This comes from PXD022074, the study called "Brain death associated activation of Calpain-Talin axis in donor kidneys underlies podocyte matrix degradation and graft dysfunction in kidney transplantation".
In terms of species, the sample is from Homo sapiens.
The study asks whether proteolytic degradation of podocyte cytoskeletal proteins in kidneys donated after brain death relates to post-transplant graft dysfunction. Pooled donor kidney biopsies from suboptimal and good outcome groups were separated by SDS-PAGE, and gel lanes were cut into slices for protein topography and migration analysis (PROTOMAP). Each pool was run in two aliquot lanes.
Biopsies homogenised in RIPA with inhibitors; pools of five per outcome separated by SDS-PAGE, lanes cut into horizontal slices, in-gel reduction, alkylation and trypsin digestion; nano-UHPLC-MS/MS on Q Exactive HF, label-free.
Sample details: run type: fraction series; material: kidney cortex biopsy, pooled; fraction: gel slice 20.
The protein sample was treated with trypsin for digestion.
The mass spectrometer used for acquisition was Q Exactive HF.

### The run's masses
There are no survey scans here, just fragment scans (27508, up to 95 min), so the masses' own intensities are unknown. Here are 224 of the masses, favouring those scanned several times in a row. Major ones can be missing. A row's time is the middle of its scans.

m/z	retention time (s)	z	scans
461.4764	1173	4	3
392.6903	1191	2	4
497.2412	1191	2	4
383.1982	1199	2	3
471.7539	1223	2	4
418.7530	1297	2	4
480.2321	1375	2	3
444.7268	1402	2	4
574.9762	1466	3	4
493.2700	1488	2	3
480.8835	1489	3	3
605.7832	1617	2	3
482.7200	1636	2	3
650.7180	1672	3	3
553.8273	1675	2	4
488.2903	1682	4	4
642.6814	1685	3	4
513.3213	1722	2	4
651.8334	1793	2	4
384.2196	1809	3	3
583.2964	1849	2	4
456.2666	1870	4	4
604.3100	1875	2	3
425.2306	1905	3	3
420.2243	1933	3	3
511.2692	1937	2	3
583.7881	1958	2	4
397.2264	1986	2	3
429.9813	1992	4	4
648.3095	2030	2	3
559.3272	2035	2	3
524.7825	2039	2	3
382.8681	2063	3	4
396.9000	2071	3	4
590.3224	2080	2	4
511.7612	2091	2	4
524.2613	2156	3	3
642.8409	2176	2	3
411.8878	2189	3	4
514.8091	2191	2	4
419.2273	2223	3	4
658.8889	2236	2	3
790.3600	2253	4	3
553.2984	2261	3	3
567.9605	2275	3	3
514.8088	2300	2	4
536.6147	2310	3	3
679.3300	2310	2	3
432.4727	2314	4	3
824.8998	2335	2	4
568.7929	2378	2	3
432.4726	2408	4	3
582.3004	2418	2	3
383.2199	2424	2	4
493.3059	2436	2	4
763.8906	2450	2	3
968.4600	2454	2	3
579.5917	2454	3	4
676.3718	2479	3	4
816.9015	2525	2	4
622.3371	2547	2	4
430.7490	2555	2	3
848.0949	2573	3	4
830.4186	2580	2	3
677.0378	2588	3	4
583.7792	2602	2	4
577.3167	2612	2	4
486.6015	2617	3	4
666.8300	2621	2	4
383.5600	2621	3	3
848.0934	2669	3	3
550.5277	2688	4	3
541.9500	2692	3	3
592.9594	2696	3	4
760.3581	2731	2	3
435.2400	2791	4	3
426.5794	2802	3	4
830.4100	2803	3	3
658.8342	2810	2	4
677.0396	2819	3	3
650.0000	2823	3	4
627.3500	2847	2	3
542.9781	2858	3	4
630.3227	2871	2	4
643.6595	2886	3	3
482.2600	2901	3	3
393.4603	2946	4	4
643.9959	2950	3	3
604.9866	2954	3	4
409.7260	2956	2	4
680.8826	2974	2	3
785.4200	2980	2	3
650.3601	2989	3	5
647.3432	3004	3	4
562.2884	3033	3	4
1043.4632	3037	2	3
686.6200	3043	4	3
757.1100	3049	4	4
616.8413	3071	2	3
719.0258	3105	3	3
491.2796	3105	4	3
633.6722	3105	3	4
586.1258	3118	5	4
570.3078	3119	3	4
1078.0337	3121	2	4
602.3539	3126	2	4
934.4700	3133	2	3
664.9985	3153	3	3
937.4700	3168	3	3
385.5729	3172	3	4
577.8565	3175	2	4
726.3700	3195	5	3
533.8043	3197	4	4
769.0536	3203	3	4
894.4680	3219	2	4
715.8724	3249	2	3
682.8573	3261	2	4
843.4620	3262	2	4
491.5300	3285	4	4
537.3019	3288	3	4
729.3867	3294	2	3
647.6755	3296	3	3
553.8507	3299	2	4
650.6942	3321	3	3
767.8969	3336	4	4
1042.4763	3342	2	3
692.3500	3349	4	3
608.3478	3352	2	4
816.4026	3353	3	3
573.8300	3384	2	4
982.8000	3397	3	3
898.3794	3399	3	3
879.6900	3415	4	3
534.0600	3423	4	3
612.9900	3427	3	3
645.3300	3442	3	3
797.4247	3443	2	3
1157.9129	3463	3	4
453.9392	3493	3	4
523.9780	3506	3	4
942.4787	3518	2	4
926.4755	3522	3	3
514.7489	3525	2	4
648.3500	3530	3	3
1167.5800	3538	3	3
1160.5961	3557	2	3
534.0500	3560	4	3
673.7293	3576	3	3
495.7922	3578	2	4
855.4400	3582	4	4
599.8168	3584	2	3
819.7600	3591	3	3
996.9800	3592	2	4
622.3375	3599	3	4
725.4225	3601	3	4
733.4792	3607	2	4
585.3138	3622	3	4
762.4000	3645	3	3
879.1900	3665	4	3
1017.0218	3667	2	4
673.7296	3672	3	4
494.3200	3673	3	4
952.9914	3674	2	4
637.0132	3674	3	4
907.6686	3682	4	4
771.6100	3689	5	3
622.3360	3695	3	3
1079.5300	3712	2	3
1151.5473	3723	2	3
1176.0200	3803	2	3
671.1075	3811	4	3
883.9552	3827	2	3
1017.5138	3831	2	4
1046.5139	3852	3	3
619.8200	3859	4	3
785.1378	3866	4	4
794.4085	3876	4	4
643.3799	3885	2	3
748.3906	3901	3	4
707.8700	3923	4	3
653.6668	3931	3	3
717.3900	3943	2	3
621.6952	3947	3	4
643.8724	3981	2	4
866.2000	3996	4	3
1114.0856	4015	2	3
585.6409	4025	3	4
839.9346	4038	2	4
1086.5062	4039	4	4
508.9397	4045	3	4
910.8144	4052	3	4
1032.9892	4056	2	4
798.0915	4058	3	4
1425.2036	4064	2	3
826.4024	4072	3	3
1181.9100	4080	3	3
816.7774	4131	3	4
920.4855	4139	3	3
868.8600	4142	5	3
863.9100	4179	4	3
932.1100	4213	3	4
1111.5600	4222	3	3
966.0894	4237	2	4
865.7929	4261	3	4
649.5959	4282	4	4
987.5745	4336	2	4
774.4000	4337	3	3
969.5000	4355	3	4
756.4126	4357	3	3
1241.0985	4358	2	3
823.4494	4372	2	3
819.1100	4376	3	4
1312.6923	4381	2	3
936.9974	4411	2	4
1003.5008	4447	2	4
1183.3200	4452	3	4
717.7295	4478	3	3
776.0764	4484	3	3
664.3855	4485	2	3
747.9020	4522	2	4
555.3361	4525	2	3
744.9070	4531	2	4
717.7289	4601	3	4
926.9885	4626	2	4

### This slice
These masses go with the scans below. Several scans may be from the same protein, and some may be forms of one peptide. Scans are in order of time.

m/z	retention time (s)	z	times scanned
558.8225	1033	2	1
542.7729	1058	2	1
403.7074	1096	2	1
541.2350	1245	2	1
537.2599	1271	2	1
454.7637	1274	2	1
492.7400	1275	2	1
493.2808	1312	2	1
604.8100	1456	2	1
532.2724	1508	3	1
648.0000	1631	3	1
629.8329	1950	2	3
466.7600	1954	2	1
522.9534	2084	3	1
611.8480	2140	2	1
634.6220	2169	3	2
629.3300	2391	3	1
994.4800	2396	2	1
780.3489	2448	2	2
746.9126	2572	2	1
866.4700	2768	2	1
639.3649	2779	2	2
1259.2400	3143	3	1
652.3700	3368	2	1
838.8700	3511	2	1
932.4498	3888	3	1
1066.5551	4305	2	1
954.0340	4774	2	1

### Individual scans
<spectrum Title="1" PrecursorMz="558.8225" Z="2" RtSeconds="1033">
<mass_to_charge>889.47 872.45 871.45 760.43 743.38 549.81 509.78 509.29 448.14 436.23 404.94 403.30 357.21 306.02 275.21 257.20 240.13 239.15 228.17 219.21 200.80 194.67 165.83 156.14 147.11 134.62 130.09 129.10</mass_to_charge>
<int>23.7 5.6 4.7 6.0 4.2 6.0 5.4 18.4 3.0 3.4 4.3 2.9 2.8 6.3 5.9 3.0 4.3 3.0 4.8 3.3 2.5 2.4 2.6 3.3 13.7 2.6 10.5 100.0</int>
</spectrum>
First choice: VKEKGSNNLK 0.85
Annotation: 147.11 = y1, 760.43 = y7, 889.47 = y8, 509.29 = y9 2+, 228.17 = b2, 357.21 = b3, 129.10 = y1-H2O, 130.09 = y1-NH3, 872.45 = y8-NH3, 436.23 = y8-H2O 2+, 549.81 = parent-H2O 2+

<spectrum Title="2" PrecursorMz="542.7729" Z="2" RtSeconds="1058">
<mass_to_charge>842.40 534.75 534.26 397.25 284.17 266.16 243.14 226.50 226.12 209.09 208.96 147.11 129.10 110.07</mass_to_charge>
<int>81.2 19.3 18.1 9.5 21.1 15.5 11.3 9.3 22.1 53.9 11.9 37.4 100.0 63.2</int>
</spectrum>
First choice: NKSNEDLHK 0.99
Source protein: Large ribosomal subunit protein uL29m (MRPL47, Q9HD33)
Annotation: 147.11 = y1, 284.17 = y2, 397.25 = y3, 842.40 = y7, 243.14 = b2, 129.10 = y1-H2O, 266.16 = y2-H2O, 226.12 = b2-NH3, 534.26 = parent-NH3 2+, 110.07 = imm. H

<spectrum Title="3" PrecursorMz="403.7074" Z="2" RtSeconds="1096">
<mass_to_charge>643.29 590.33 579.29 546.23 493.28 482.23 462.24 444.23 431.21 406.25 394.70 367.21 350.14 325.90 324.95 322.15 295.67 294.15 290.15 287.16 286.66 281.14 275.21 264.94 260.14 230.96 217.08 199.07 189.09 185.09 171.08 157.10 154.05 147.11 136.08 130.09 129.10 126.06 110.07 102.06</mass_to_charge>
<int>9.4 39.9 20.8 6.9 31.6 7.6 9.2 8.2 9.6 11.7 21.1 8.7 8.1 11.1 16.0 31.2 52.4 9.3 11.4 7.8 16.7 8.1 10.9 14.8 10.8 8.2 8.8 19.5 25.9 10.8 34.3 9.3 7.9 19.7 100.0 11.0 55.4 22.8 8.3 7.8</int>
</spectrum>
First choice: ESPSMKK 0.99
Source protein: COMM domain-containing protein 10 (COMMD10, Q9Y6G5)
Annotation: 147.11 = y1, 275.21 = y2, 406.25 = y3, 493.28 = y4, 590.33 = y5, 295.67 = y5 2+, 217.08 = b2, 129.10 = y1-H2O, 130.09 = y1-NH3, 286.66 = y5-H2O 2+, 287.16 = y5-NH3 2+, 199.07 = b2-H2O, 102.06 = a1, 189.09 = a2, 394.70 = parent-H2O 2+, 157.10 = int SP-CO, 185.09 = int SP, 260.14 = int MK, 444.23 = int PSMK

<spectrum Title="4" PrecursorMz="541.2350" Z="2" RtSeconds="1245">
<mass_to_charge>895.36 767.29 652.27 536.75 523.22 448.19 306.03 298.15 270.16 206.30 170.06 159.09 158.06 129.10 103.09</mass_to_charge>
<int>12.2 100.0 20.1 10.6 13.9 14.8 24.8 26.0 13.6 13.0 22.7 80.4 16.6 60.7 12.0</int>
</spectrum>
First choice: WKDESC[+57.0215]EK 0.99
Source protein: Lithostathine-1-beta (REG1B, P48304)
Annotation: 523.22 = y4, 652.27 = y5, 767.29 = y6, 448.19 = y7 2+, 129.10 = y1-H2O, 298.15 = b2-NH3, 159.09 = imm. W

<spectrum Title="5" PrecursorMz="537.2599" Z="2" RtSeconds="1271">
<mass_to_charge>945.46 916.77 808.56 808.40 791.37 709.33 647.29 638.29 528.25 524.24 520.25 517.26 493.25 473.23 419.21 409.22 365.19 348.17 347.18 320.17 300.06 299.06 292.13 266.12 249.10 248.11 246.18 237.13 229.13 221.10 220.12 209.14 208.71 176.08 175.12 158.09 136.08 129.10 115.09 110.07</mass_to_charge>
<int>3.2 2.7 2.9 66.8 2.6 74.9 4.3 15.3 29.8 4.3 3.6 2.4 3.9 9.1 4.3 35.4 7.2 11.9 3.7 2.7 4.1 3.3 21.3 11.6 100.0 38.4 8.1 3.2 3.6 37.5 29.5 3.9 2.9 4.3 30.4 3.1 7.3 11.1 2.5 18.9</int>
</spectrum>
First choice: QHVANDYAR 0.99
Source protein: Lysosomal alpha-mannosidase (MAN2B1, O00754)
Annotation: 175.12 = y1, 409.22 = y3, 524.24 = y4, 638.29 = y5, 709.33 = y6, 808.40 = y7, 945.46 = y8, 473.23 = y8 2+, 266.12 = b2, 365.19 = b3, 158.09 = y1-NH3, 229.13 = y2-NH3, 791.37 = y7-NH3, 248.11 = b2-H2O, 249.10 = b2-NH3, 347.18 = b3-H2O, 348.17 = b3-NH3, 419.21 = b4-NH3, 647.29 = b6-H2O, 528.25 = parent-H2O 2+, 209.14 = int HV-CO, 237.13 = int HV, 110.07 = imm. H, 136.08 = imm. Y

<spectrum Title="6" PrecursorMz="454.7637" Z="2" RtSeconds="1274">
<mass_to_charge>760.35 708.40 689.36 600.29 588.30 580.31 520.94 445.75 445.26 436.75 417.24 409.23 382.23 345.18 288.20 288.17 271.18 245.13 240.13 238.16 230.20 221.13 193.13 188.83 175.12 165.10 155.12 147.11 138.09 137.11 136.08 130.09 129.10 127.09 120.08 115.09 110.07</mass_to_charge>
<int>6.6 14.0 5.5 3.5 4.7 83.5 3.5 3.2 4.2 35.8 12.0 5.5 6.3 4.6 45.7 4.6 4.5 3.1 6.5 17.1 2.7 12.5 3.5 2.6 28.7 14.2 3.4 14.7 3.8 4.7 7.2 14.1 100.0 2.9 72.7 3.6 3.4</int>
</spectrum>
First choice: KSIYEIR 0.85 / SLKYIER 0.10
More than one sequence is compatible with the scan.
Source protein: Gap junction delta-2 protein (GJD2, Q9UKL4)
Annotation, assuming the first: 175.12 = y1, 288.20 = y2, 417.24 = y3, 580.31 = y4, 271.18 = y2-NH3, 445.75 = parent-H2O 2+, 136.08 = imm. Y

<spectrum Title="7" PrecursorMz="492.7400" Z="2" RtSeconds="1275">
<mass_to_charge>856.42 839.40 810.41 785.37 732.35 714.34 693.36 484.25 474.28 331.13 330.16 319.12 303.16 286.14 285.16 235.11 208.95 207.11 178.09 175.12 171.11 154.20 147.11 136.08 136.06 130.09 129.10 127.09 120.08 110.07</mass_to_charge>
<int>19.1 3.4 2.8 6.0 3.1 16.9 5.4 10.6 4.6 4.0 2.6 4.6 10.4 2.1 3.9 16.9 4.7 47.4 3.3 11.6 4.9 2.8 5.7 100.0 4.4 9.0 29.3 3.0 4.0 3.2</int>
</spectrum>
First choice: not identified

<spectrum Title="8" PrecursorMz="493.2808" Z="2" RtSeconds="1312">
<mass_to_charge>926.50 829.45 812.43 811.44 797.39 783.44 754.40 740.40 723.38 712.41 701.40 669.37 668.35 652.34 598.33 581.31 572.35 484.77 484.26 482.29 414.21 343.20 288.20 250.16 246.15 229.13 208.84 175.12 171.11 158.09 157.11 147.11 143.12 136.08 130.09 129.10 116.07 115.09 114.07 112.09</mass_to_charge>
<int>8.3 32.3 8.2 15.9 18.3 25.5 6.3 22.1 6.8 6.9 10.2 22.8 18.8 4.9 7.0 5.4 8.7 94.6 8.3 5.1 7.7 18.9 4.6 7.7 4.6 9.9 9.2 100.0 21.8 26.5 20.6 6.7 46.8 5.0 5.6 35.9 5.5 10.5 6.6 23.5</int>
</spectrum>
First choice: RQEALAAAR 0.99
Source protein: Selenoprotein S (SELENOS, Q9BQE4)
Annotation: 175.12 = y1, 246.15 = y2, 572.35 = y6, 701.40 = y7, 829.45 = y8, 414.21 = b3, 598.33 = b5, 669.37 = b6, 740.40 = b7, 811.44 = b8, 157.11 = y1-H2O, 158.09 = y1-NH3, 229.13 = y2-NH3, 812.43 = y8-NH3, 581.31 = b5-NH3, 652.34 = b6-NH3, 723.38 = b7-NH3, 712.41 = a7, 783.44 = a8, 484.77 = parent-NH3 2+, 112.09 = imm. R-NH3

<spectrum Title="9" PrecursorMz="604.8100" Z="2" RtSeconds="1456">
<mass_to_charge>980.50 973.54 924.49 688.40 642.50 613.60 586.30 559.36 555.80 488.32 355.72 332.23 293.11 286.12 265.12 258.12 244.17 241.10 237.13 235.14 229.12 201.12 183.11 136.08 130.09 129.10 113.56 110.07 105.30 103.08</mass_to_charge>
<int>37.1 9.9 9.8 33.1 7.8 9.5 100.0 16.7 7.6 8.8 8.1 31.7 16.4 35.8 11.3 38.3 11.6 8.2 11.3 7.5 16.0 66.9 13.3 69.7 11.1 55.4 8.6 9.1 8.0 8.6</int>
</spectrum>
First choice: EVYEEAGVKGK 0.99
Source protein: Diphosphoinositol polyphosphate phosphohydrolase 2 (NUDT4, Q9NZJ9) (or a close relative)
Annotation: 332.23 = y3, 488.32 = y5, 559.36 = y6, 688.40 = y7, 980.50 = y9, 229.12 = b2, 129.10 = y1-H2O, 130.09 = y1-NH3, 201.12 = a2, 265.12 = int YE-CO, 293.11 = int YE, 136.08 = imm. Y

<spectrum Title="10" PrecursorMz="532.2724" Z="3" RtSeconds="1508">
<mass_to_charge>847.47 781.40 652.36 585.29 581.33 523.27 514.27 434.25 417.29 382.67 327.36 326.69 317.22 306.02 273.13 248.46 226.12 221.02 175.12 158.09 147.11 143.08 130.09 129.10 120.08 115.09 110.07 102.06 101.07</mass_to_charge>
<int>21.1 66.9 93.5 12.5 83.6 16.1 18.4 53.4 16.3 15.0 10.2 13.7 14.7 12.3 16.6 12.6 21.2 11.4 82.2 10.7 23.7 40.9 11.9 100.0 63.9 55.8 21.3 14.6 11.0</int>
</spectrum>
First choice: AANKEATQEAFMKR 0.99
Source protein: Fructose-bisphosphate aldolase B (ALDOB, P05062)
Annotation: 175.12 = y1, 434.25 = y3, 581.33 = y4, 652.36 = y5, 326.69 = y5 2+, 781.40 = y6, 143.08 = b2, 514.27 = b5, 585.29 = b6, 158.09 = y1-NH3, 115.09 = a2, 101.07 = imm. Q, 102.06 = imm. E, 120.08 = imm. F

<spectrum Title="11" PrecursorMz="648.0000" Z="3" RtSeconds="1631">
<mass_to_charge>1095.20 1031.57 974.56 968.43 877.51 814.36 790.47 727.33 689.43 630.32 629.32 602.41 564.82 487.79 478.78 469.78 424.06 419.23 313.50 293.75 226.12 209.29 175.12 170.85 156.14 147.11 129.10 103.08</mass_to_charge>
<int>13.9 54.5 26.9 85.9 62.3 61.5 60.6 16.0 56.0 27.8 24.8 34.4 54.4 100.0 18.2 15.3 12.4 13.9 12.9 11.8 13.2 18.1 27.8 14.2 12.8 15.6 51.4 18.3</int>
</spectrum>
First choice: KPQEEDSPGPSTSSVLKR 0.99
Source protein: Selenoprotein S (SELENOS, Q9BQE4)
Annotation: 175.12 = y1, 602.41 = y5, 689.43 = y6, 790.47 = y7, 877.51 = y8, 974.56 = y9, 487.79 = y9 2+, 1031.57 = y10, 564.82 = y11 2+, 727.33 = b6, 814.36 = b7, 968.43 = b9, 478.78 = y9-H2O 2+, 226.12 = int PQ

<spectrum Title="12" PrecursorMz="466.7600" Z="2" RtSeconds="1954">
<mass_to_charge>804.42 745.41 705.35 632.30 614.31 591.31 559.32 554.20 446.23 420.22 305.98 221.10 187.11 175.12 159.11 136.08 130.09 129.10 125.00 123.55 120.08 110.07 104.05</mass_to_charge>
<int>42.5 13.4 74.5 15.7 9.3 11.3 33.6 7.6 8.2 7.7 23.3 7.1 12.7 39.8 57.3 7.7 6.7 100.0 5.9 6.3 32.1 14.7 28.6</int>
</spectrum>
First choice: KVNWMVR 0.99
Source protein: Lysosomal alpha-mannosidase (MAN2B1, O00754)
Annotation: 175.12 = y1, 591.31 = y4, 705.35 = y5, 804.42 = y6, 104.05 = imm. M

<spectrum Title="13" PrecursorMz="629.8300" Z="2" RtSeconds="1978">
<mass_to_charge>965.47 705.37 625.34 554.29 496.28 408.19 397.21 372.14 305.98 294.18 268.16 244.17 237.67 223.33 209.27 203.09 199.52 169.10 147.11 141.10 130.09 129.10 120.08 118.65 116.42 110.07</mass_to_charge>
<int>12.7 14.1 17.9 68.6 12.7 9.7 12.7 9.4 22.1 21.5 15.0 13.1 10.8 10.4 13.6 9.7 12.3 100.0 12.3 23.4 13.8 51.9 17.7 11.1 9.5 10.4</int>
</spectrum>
First choice: no confident match

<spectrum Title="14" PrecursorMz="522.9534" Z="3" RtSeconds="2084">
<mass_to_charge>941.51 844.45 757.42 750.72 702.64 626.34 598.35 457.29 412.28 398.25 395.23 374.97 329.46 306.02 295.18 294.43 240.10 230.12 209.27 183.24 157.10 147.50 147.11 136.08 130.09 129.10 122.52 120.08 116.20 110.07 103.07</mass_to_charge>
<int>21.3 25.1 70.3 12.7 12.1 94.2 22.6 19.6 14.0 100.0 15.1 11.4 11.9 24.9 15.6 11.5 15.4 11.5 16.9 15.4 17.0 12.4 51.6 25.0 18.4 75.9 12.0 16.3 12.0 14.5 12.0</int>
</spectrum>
First choice: QRLPMPSPERLDK 0.90
Source protein: Large ribosomal subunit protein uL29m (MRPL47, Q9HD33)
Annotation: 147.11 = y1, 757.42 = y6, 844.45 = y7, 941.51 = y8, 398.25 = b3, 626.34 = b5, 129.10 = y1-H2O, 130.09 = y1-NH3, 598.35 = a5

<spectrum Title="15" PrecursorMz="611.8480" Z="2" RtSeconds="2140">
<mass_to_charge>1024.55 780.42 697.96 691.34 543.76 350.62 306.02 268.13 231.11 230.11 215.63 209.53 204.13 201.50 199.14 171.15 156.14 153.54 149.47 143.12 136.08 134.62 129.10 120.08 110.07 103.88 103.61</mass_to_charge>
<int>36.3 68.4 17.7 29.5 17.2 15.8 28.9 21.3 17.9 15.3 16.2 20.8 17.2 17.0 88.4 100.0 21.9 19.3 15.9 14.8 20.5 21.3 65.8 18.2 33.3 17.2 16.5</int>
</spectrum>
First choice: VVMLGKEYVGK 0.90
Source protein: Ras-related protein Rab-24 (RAB24, Q969Q5)
Annotation: 204.13 = y2, 780.42 = y7, 1024.55 = y9, 199.14 = b2, 129.10 = y1-H2O, 171.15 = a2, 231.11 = int VM, 136.08 = imm. Y

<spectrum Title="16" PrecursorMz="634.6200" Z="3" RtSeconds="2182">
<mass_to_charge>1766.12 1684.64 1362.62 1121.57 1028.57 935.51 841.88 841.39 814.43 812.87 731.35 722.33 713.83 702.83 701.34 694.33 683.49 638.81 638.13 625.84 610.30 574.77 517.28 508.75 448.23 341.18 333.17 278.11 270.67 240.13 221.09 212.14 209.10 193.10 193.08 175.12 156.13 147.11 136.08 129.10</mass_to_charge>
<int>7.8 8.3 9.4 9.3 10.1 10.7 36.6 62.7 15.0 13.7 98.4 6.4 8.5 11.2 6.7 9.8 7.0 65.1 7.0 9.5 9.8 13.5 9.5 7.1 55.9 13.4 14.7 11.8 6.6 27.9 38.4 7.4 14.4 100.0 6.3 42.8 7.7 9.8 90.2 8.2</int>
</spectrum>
First choice: GYGYGQGAGTLNMDRGER 0.90
Source protein: Cysteine and glycine-rich protein 2 (CSRP2, Q16527)
Annotation: 175.12 = y1, 517.28 = y4, 574.77 = y10 2+, 610.30 = y11 2+, 638.81 = y12 2+, 702.83 = y13 2+, 731.35 = y14 2+, 812.87 = y15 2+, 841.39 = y16 2+, 221.09 = b2, 278.11 = b3, 694.33 = y13-NH3 2+, 722.33 = y14-H2O 2+, 193.10 = a2, 136.08 = imm. Y

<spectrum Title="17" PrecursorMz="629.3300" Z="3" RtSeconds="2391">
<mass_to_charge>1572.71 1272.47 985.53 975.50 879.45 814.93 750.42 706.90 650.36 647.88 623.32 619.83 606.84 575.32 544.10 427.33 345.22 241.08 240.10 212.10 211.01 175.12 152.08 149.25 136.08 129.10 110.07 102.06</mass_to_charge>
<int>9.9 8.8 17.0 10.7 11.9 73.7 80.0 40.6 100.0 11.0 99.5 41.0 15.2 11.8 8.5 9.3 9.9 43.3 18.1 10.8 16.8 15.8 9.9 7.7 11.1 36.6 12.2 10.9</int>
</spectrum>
First choice: QEESLSARPALETEGLR 0.90
Source protein: Selenoprotein S (SELENOS, Q9BQE4)
Annotation: 175.12 = y1, 345.22 = y3, 575.32 = y5, 985.53 = y9, 606.84 = y11 2+, 650.36 = y12 2+, 706.90 = y13 2+, 750.42 = y14 2+, 814.93 = y15 2+, 879.45 = y16 2+, 240.10 = b2-H2O, 241.08 = b2-NH3, 623.32 = parent-H2O 3+, 102.06 = imm. E

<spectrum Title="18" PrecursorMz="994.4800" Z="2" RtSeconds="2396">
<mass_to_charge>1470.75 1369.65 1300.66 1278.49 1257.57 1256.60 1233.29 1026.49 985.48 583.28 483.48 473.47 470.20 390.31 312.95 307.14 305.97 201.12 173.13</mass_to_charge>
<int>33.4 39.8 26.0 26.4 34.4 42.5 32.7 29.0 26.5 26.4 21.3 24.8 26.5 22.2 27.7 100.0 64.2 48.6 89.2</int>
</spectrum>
First choice: SLESTTLTEKEGEIYC[+57.0215]K 0.90
Source protein: Cysteine and glycine-rich protein 2 (CSRP2, Q16527)
Annotation: 307.14 = y2, 470.20 = y3, 583.28 = y4, 1026.49 = y8, 1256.60 = y10, 1369.65 = y11, 201.12 = b2, 173.13 = a2, 985.48 = parent-H2O 2+

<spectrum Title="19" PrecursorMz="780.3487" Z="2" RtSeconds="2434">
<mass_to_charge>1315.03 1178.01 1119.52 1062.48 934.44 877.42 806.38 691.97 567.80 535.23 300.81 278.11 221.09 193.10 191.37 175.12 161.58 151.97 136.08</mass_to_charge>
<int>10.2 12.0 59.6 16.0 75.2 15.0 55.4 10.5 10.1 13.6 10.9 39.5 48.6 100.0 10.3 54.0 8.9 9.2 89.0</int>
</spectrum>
Compared with scan 16, the neutral mass is about 342.16 Da lighter. Shared peaks include that scan's b2, b3 and y1.
First choice: GYGYGQGAGTLNMDR 0.99
Source protein: Cysteine and glycine-rich protein 2 (CSRP2, Q16527)
Annotation: 175.12 = y1, 535.23 = y4, 806.38 = y7, 877.42 = y8, 934.44 = y9, 1119.52 = y11, 221.09 = b2, 278.11 = b3, 193.10 = a2, 136.08 = imm. Y

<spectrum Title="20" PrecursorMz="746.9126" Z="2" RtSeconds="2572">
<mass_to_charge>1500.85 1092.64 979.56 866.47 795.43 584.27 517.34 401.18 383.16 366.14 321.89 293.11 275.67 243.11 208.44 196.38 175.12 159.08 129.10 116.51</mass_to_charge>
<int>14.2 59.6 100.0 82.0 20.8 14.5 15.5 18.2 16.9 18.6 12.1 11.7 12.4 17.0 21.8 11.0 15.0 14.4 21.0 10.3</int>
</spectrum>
First choice: SANGAILAYDITKR 0.99
Source protein: Ras-related protein Rab-43 (RAB43, Q86YS6)
Annotation: 175.12 = y1, 517.34 = y4, 795.43 = y6, 866.47 = y7, 979.56 = y8, 1092.64 = y9, 159.08 = b2, 401.18 = b5, 383.16 = b5-H2O, 243.11 = int ANG

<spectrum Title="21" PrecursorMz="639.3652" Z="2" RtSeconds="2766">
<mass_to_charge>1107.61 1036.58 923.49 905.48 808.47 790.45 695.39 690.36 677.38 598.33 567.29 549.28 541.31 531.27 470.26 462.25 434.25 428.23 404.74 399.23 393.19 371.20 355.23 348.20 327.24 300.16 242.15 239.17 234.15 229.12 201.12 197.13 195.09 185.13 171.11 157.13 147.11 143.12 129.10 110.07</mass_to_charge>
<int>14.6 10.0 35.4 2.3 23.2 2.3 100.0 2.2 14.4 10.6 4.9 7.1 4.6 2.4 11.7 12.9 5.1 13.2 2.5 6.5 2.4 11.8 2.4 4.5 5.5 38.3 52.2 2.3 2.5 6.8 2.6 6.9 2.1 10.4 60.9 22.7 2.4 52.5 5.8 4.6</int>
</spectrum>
First choice: AVAIDLPGLGHSK 0.99
Source protein: Putative protein-lysine deacylase ABHD14B (ABHD14B, Q96IU4)
Annotation: 147.11 = y1, 234.15 = y2, 371.20 = y3, 428.23 = y4, 541.31 = y5, 598.33 = y6, 695.39 = y7, 348.20 = y7 2+, 808.47 = y8, 404.74 = y8 2+, 923.49 = y9, 462.25 = y9 2+, 1036.58 = y10, 1107.61 = y11, 171.11 = b2, 242.15 = b3, 355.23 = b4, 470.26 = b5, 129.10 = y1-H2O, 677.38 = y7-H2O, 790.45 = y8-H2O, 905.48 = y9-H2O, 143.12 = a2, 327.24 = a4, 157.13 = int AI-CO, 185.13 = int AI, 195.09 = int GH, 201.12 = int ID-CO, 229.12 = int ID, 300.16 = int AID, 399.23 = int VAID, 549.28 = int PGLGHS, 110.07 = imm. H

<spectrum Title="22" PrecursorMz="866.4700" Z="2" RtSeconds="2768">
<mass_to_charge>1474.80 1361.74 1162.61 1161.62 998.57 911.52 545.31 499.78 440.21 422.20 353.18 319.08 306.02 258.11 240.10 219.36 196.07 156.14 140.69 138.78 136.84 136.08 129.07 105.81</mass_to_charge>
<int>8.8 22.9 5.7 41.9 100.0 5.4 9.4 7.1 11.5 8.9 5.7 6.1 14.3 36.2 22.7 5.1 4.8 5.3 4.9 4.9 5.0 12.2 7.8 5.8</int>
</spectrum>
First choice: EQISLYPEVKGEIAR 0.90
Source protein: NADH dehydrogenase [ubiquinone] 1 alpha subcomplex assembly factor 4 (NDUFAF4, Q9P032)
Annotation: 545.31 = y5, 998.57 = y9, 499.78 = y9 2+, 1161.62 = y10, 1361.74 = y12, 1474.80 = y13, 258.11 = b2, 240.10 = b2-H2O, 353.18 = b3-H2O, 440.21 = b4-H2O, 136.08 = imm. Y

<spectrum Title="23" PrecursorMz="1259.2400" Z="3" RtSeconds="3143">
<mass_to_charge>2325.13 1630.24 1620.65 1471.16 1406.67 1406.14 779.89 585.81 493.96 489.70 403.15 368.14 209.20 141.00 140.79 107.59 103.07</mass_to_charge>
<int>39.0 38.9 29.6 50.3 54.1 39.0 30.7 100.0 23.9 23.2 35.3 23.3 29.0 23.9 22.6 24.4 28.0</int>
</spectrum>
First choice: SGEELDGFEGEASSTSMISGASSPYQPTTEPVSQRR via the M+1 peak 0.60
Source protein: CKLF-like MARVEL transmembrane domain-containing protein 4 (CMTM4, Q8IZR5), if the peptide is right
Annotation: 585.81 = y10 2+, 779.89 = y13 2+, 1630.24 = y31 2+, 403.15 = b4

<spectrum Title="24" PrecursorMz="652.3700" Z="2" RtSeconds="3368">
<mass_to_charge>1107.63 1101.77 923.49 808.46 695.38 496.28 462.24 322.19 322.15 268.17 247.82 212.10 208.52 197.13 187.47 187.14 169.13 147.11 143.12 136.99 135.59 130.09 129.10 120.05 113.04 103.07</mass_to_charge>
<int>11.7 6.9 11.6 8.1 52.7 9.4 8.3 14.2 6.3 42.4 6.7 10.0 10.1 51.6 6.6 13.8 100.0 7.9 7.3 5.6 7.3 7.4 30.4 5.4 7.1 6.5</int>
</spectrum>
Relative to scan 21, the neutral mass is about 26.01 Da heavier. Shared peaks include scan 21's y1, y7, y8, y9 and y11. Shifted by that mass: scan 21's b2 to 197.13, b3 to 268.17, b5 to 496.28.
First choice: [+26.0157]-AVAIDLPGLGHSK 0.80
Source protein: Putative protein-lysine deacylase ABHD14B (ABHD14B, Q96IU4), if the peptide is right
Annotation: 147.11 = y1, 695.38 = y7, 808.46 = y8, 923.49 = y9, 1107.63 = y11, 197.13 = b2, 268.17 = b3, 496.28 = b5, 129.10 = y1-H2O, 130.09 = y1-NH3, 169.13 = a2, 462.24 = int PGLGH

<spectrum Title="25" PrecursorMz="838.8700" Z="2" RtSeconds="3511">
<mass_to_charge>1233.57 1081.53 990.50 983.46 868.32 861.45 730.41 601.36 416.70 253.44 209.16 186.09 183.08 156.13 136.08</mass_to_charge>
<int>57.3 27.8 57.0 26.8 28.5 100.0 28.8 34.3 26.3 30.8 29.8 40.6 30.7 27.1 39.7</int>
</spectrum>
First choice: [+42.0106]-SANEDQEMELEALR 0.90
Source protein: RWD domain-containing protein 4 (RWDD4, Q6NW29)
Annotation: 601.36 = y5, 730.41 = y6, 861.45 = y7, 990.50 = y8, 1233.57 = y10, 183.08 = b2-H2O, 186.09 = int AN

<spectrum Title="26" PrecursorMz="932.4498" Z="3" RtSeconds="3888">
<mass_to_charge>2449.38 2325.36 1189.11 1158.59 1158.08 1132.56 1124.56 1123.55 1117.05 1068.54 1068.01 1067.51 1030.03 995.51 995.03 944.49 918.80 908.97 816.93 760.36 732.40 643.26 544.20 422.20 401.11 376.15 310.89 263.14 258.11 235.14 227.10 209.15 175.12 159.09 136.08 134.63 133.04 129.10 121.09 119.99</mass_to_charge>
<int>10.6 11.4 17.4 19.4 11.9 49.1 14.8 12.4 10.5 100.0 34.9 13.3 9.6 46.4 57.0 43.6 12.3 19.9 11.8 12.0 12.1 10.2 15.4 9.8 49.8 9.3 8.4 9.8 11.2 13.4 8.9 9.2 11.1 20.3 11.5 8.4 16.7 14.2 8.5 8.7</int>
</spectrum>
First choice: EEC[+57.0215]LQFTANALALAMERDGSSGGVIR 0.90
Source protein: Proteasome subunit beta type-6 (PSMB6, P28072)
Annotation: 175.12 = y1, 732.40 = y8, 1132.56 = y11, 908.97 = y18 2+, 944.49 = y19 2+, 1068.54 = y21 2+, 1189.11 = y23 2+, 401.11 = b3-H2O, 133.04 = imm. C(cam)

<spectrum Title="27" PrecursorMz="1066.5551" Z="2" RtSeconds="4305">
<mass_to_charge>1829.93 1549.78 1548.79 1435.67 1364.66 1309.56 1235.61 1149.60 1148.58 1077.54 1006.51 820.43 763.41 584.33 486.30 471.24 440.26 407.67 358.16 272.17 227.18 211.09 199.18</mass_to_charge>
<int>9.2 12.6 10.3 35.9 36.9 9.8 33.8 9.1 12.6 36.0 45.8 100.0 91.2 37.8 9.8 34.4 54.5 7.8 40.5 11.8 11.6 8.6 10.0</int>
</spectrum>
First choice: LLDELLAESAAWGPPEPAPR 0.99
Source protein: Cystin-1 (CYS1, Q717R9)
Annotation: 272.17 = y2, 440.26 = y4, 763.41 = y7, 820.43 = y8, 1006.51 = y9, 1077.54 = y10, 1148.58 = y11, 1235.61 = y12, 1364.66 = y13, 1435.67 = y14, 1548.79 = y15, 227.18 = b2, 471.24 = b4, 584.33 = b5, 199.18 = a2, 358.16 = int LDE

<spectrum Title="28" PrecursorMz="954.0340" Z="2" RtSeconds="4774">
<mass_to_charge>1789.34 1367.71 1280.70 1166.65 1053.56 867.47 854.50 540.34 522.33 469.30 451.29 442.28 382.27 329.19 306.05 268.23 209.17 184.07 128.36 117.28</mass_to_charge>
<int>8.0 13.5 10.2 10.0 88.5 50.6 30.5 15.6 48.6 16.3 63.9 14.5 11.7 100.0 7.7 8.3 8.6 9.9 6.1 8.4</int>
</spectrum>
First choice: ELLLQEKEKLYMELK 0.35
Source protein: Cilia- and flagella-associated protein 58 (CFAP58, Q5T655), if the peptide is right
Annotation: 1053.56 = y8, 469.30 = b4, 854.50 = b7, 451.29 = b4-H2O

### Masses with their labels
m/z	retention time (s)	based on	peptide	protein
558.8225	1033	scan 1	VKEKGSNNLK	-
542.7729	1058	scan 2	NKSNEDLHK	MRPL47
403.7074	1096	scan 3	ESPSMKK	COMMD10
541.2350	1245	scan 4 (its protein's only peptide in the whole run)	WKDESC[+57.0215]EK	REG1B (rests on one peptide)
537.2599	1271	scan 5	QHVANDYAR	MAN2B1
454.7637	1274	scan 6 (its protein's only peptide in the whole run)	KSIYEIR	GJD2 (rests on one peptide)
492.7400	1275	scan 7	unknown	-
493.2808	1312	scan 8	RQEALAAAR	SELENOS
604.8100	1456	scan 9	EVYEEAGVKGK	NUDT4 (or a close relative)
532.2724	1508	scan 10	AANKEATQEAFMKR	ALDOB
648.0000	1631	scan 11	KPQEEDSPGPSTSSVLKR	SELENOS
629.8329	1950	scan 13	unknown	-
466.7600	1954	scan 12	KVNWMVR	MAN2B1
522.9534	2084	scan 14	QRLPMPSPERLDK	MRPL47
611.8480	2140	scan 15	VVMLGKEYVGK	RAB24
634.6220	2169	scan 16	GYGYGQGAGTLNMDRGER	CSRP2
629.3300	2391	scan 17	QEESLSARPALETEGLR	SELENOS
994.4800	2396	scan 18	SLESTTLTEKEGEIYC[+57.0215]K	CSRP2
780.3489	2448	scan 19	GYGYGQGAGTLNMDR	CSRP2
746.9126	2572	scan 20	SANGAILAYDITKR	RAB43
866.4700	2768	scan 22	EQISLYPEVKGEIAR	NDUFAF4
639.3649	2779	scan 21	AVAIDLPGLGHSK	ABHD14B
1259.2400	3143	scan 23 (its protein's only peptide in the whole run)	SGEELDGFEGEASSTSMISGASSPYQPTTEPVSQRR via the M+1 peak (uncertain)	CMTM4, if the peptide is right (rests on one peptide)
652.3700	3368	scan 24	[+26.0157]-AVAIDLPGLGHSK (uncertain)	ABHD14B, if the peptide is right
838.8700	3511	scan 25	[+42.0106]-SANEDQEMELEALR	RWDD4
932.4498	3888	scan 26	EEC[+57.0215]LQFTANALALAMERDGSSGGVIR	PSMB6
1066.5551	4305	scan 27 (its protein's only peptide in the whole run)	LLDELLAESAAWGPPEPAPR	CYS1 (rests on one peptide)
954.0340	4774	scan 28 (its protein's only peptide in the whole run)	ELLLQEKEKLYMELK (only a guess)	CFAP58, if the peptide is right (rests on one peptide)

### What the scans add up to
- Scans 2 and 14: 2 peptides of Large ribosomal subunit protein uL29m (MRPL47, Q9HD33). These scans cover residues 92-100 and 122-134 of its 250 residues.
- Scans 5 and 12: 2 peptides of Lysosomal alpha-mannosidase (MAN2B1, O00754). These scans cover residues 455-463 and 521-527 of its 1011 residues.
- Scans 8, 11 and 17: 3 peptides of Selenoprotein S (SELENOS, Q9BQE4). These scans cover residues 4-20, 78-86 and 134-151 of its 189 residues.
- Scans 16, 18 and 19: 3 peptides of Cysteine and glycine-rich protein 2 (CSRP2, Q16527). These scans cover residues 70-87 and 152-168 of its 193 residues.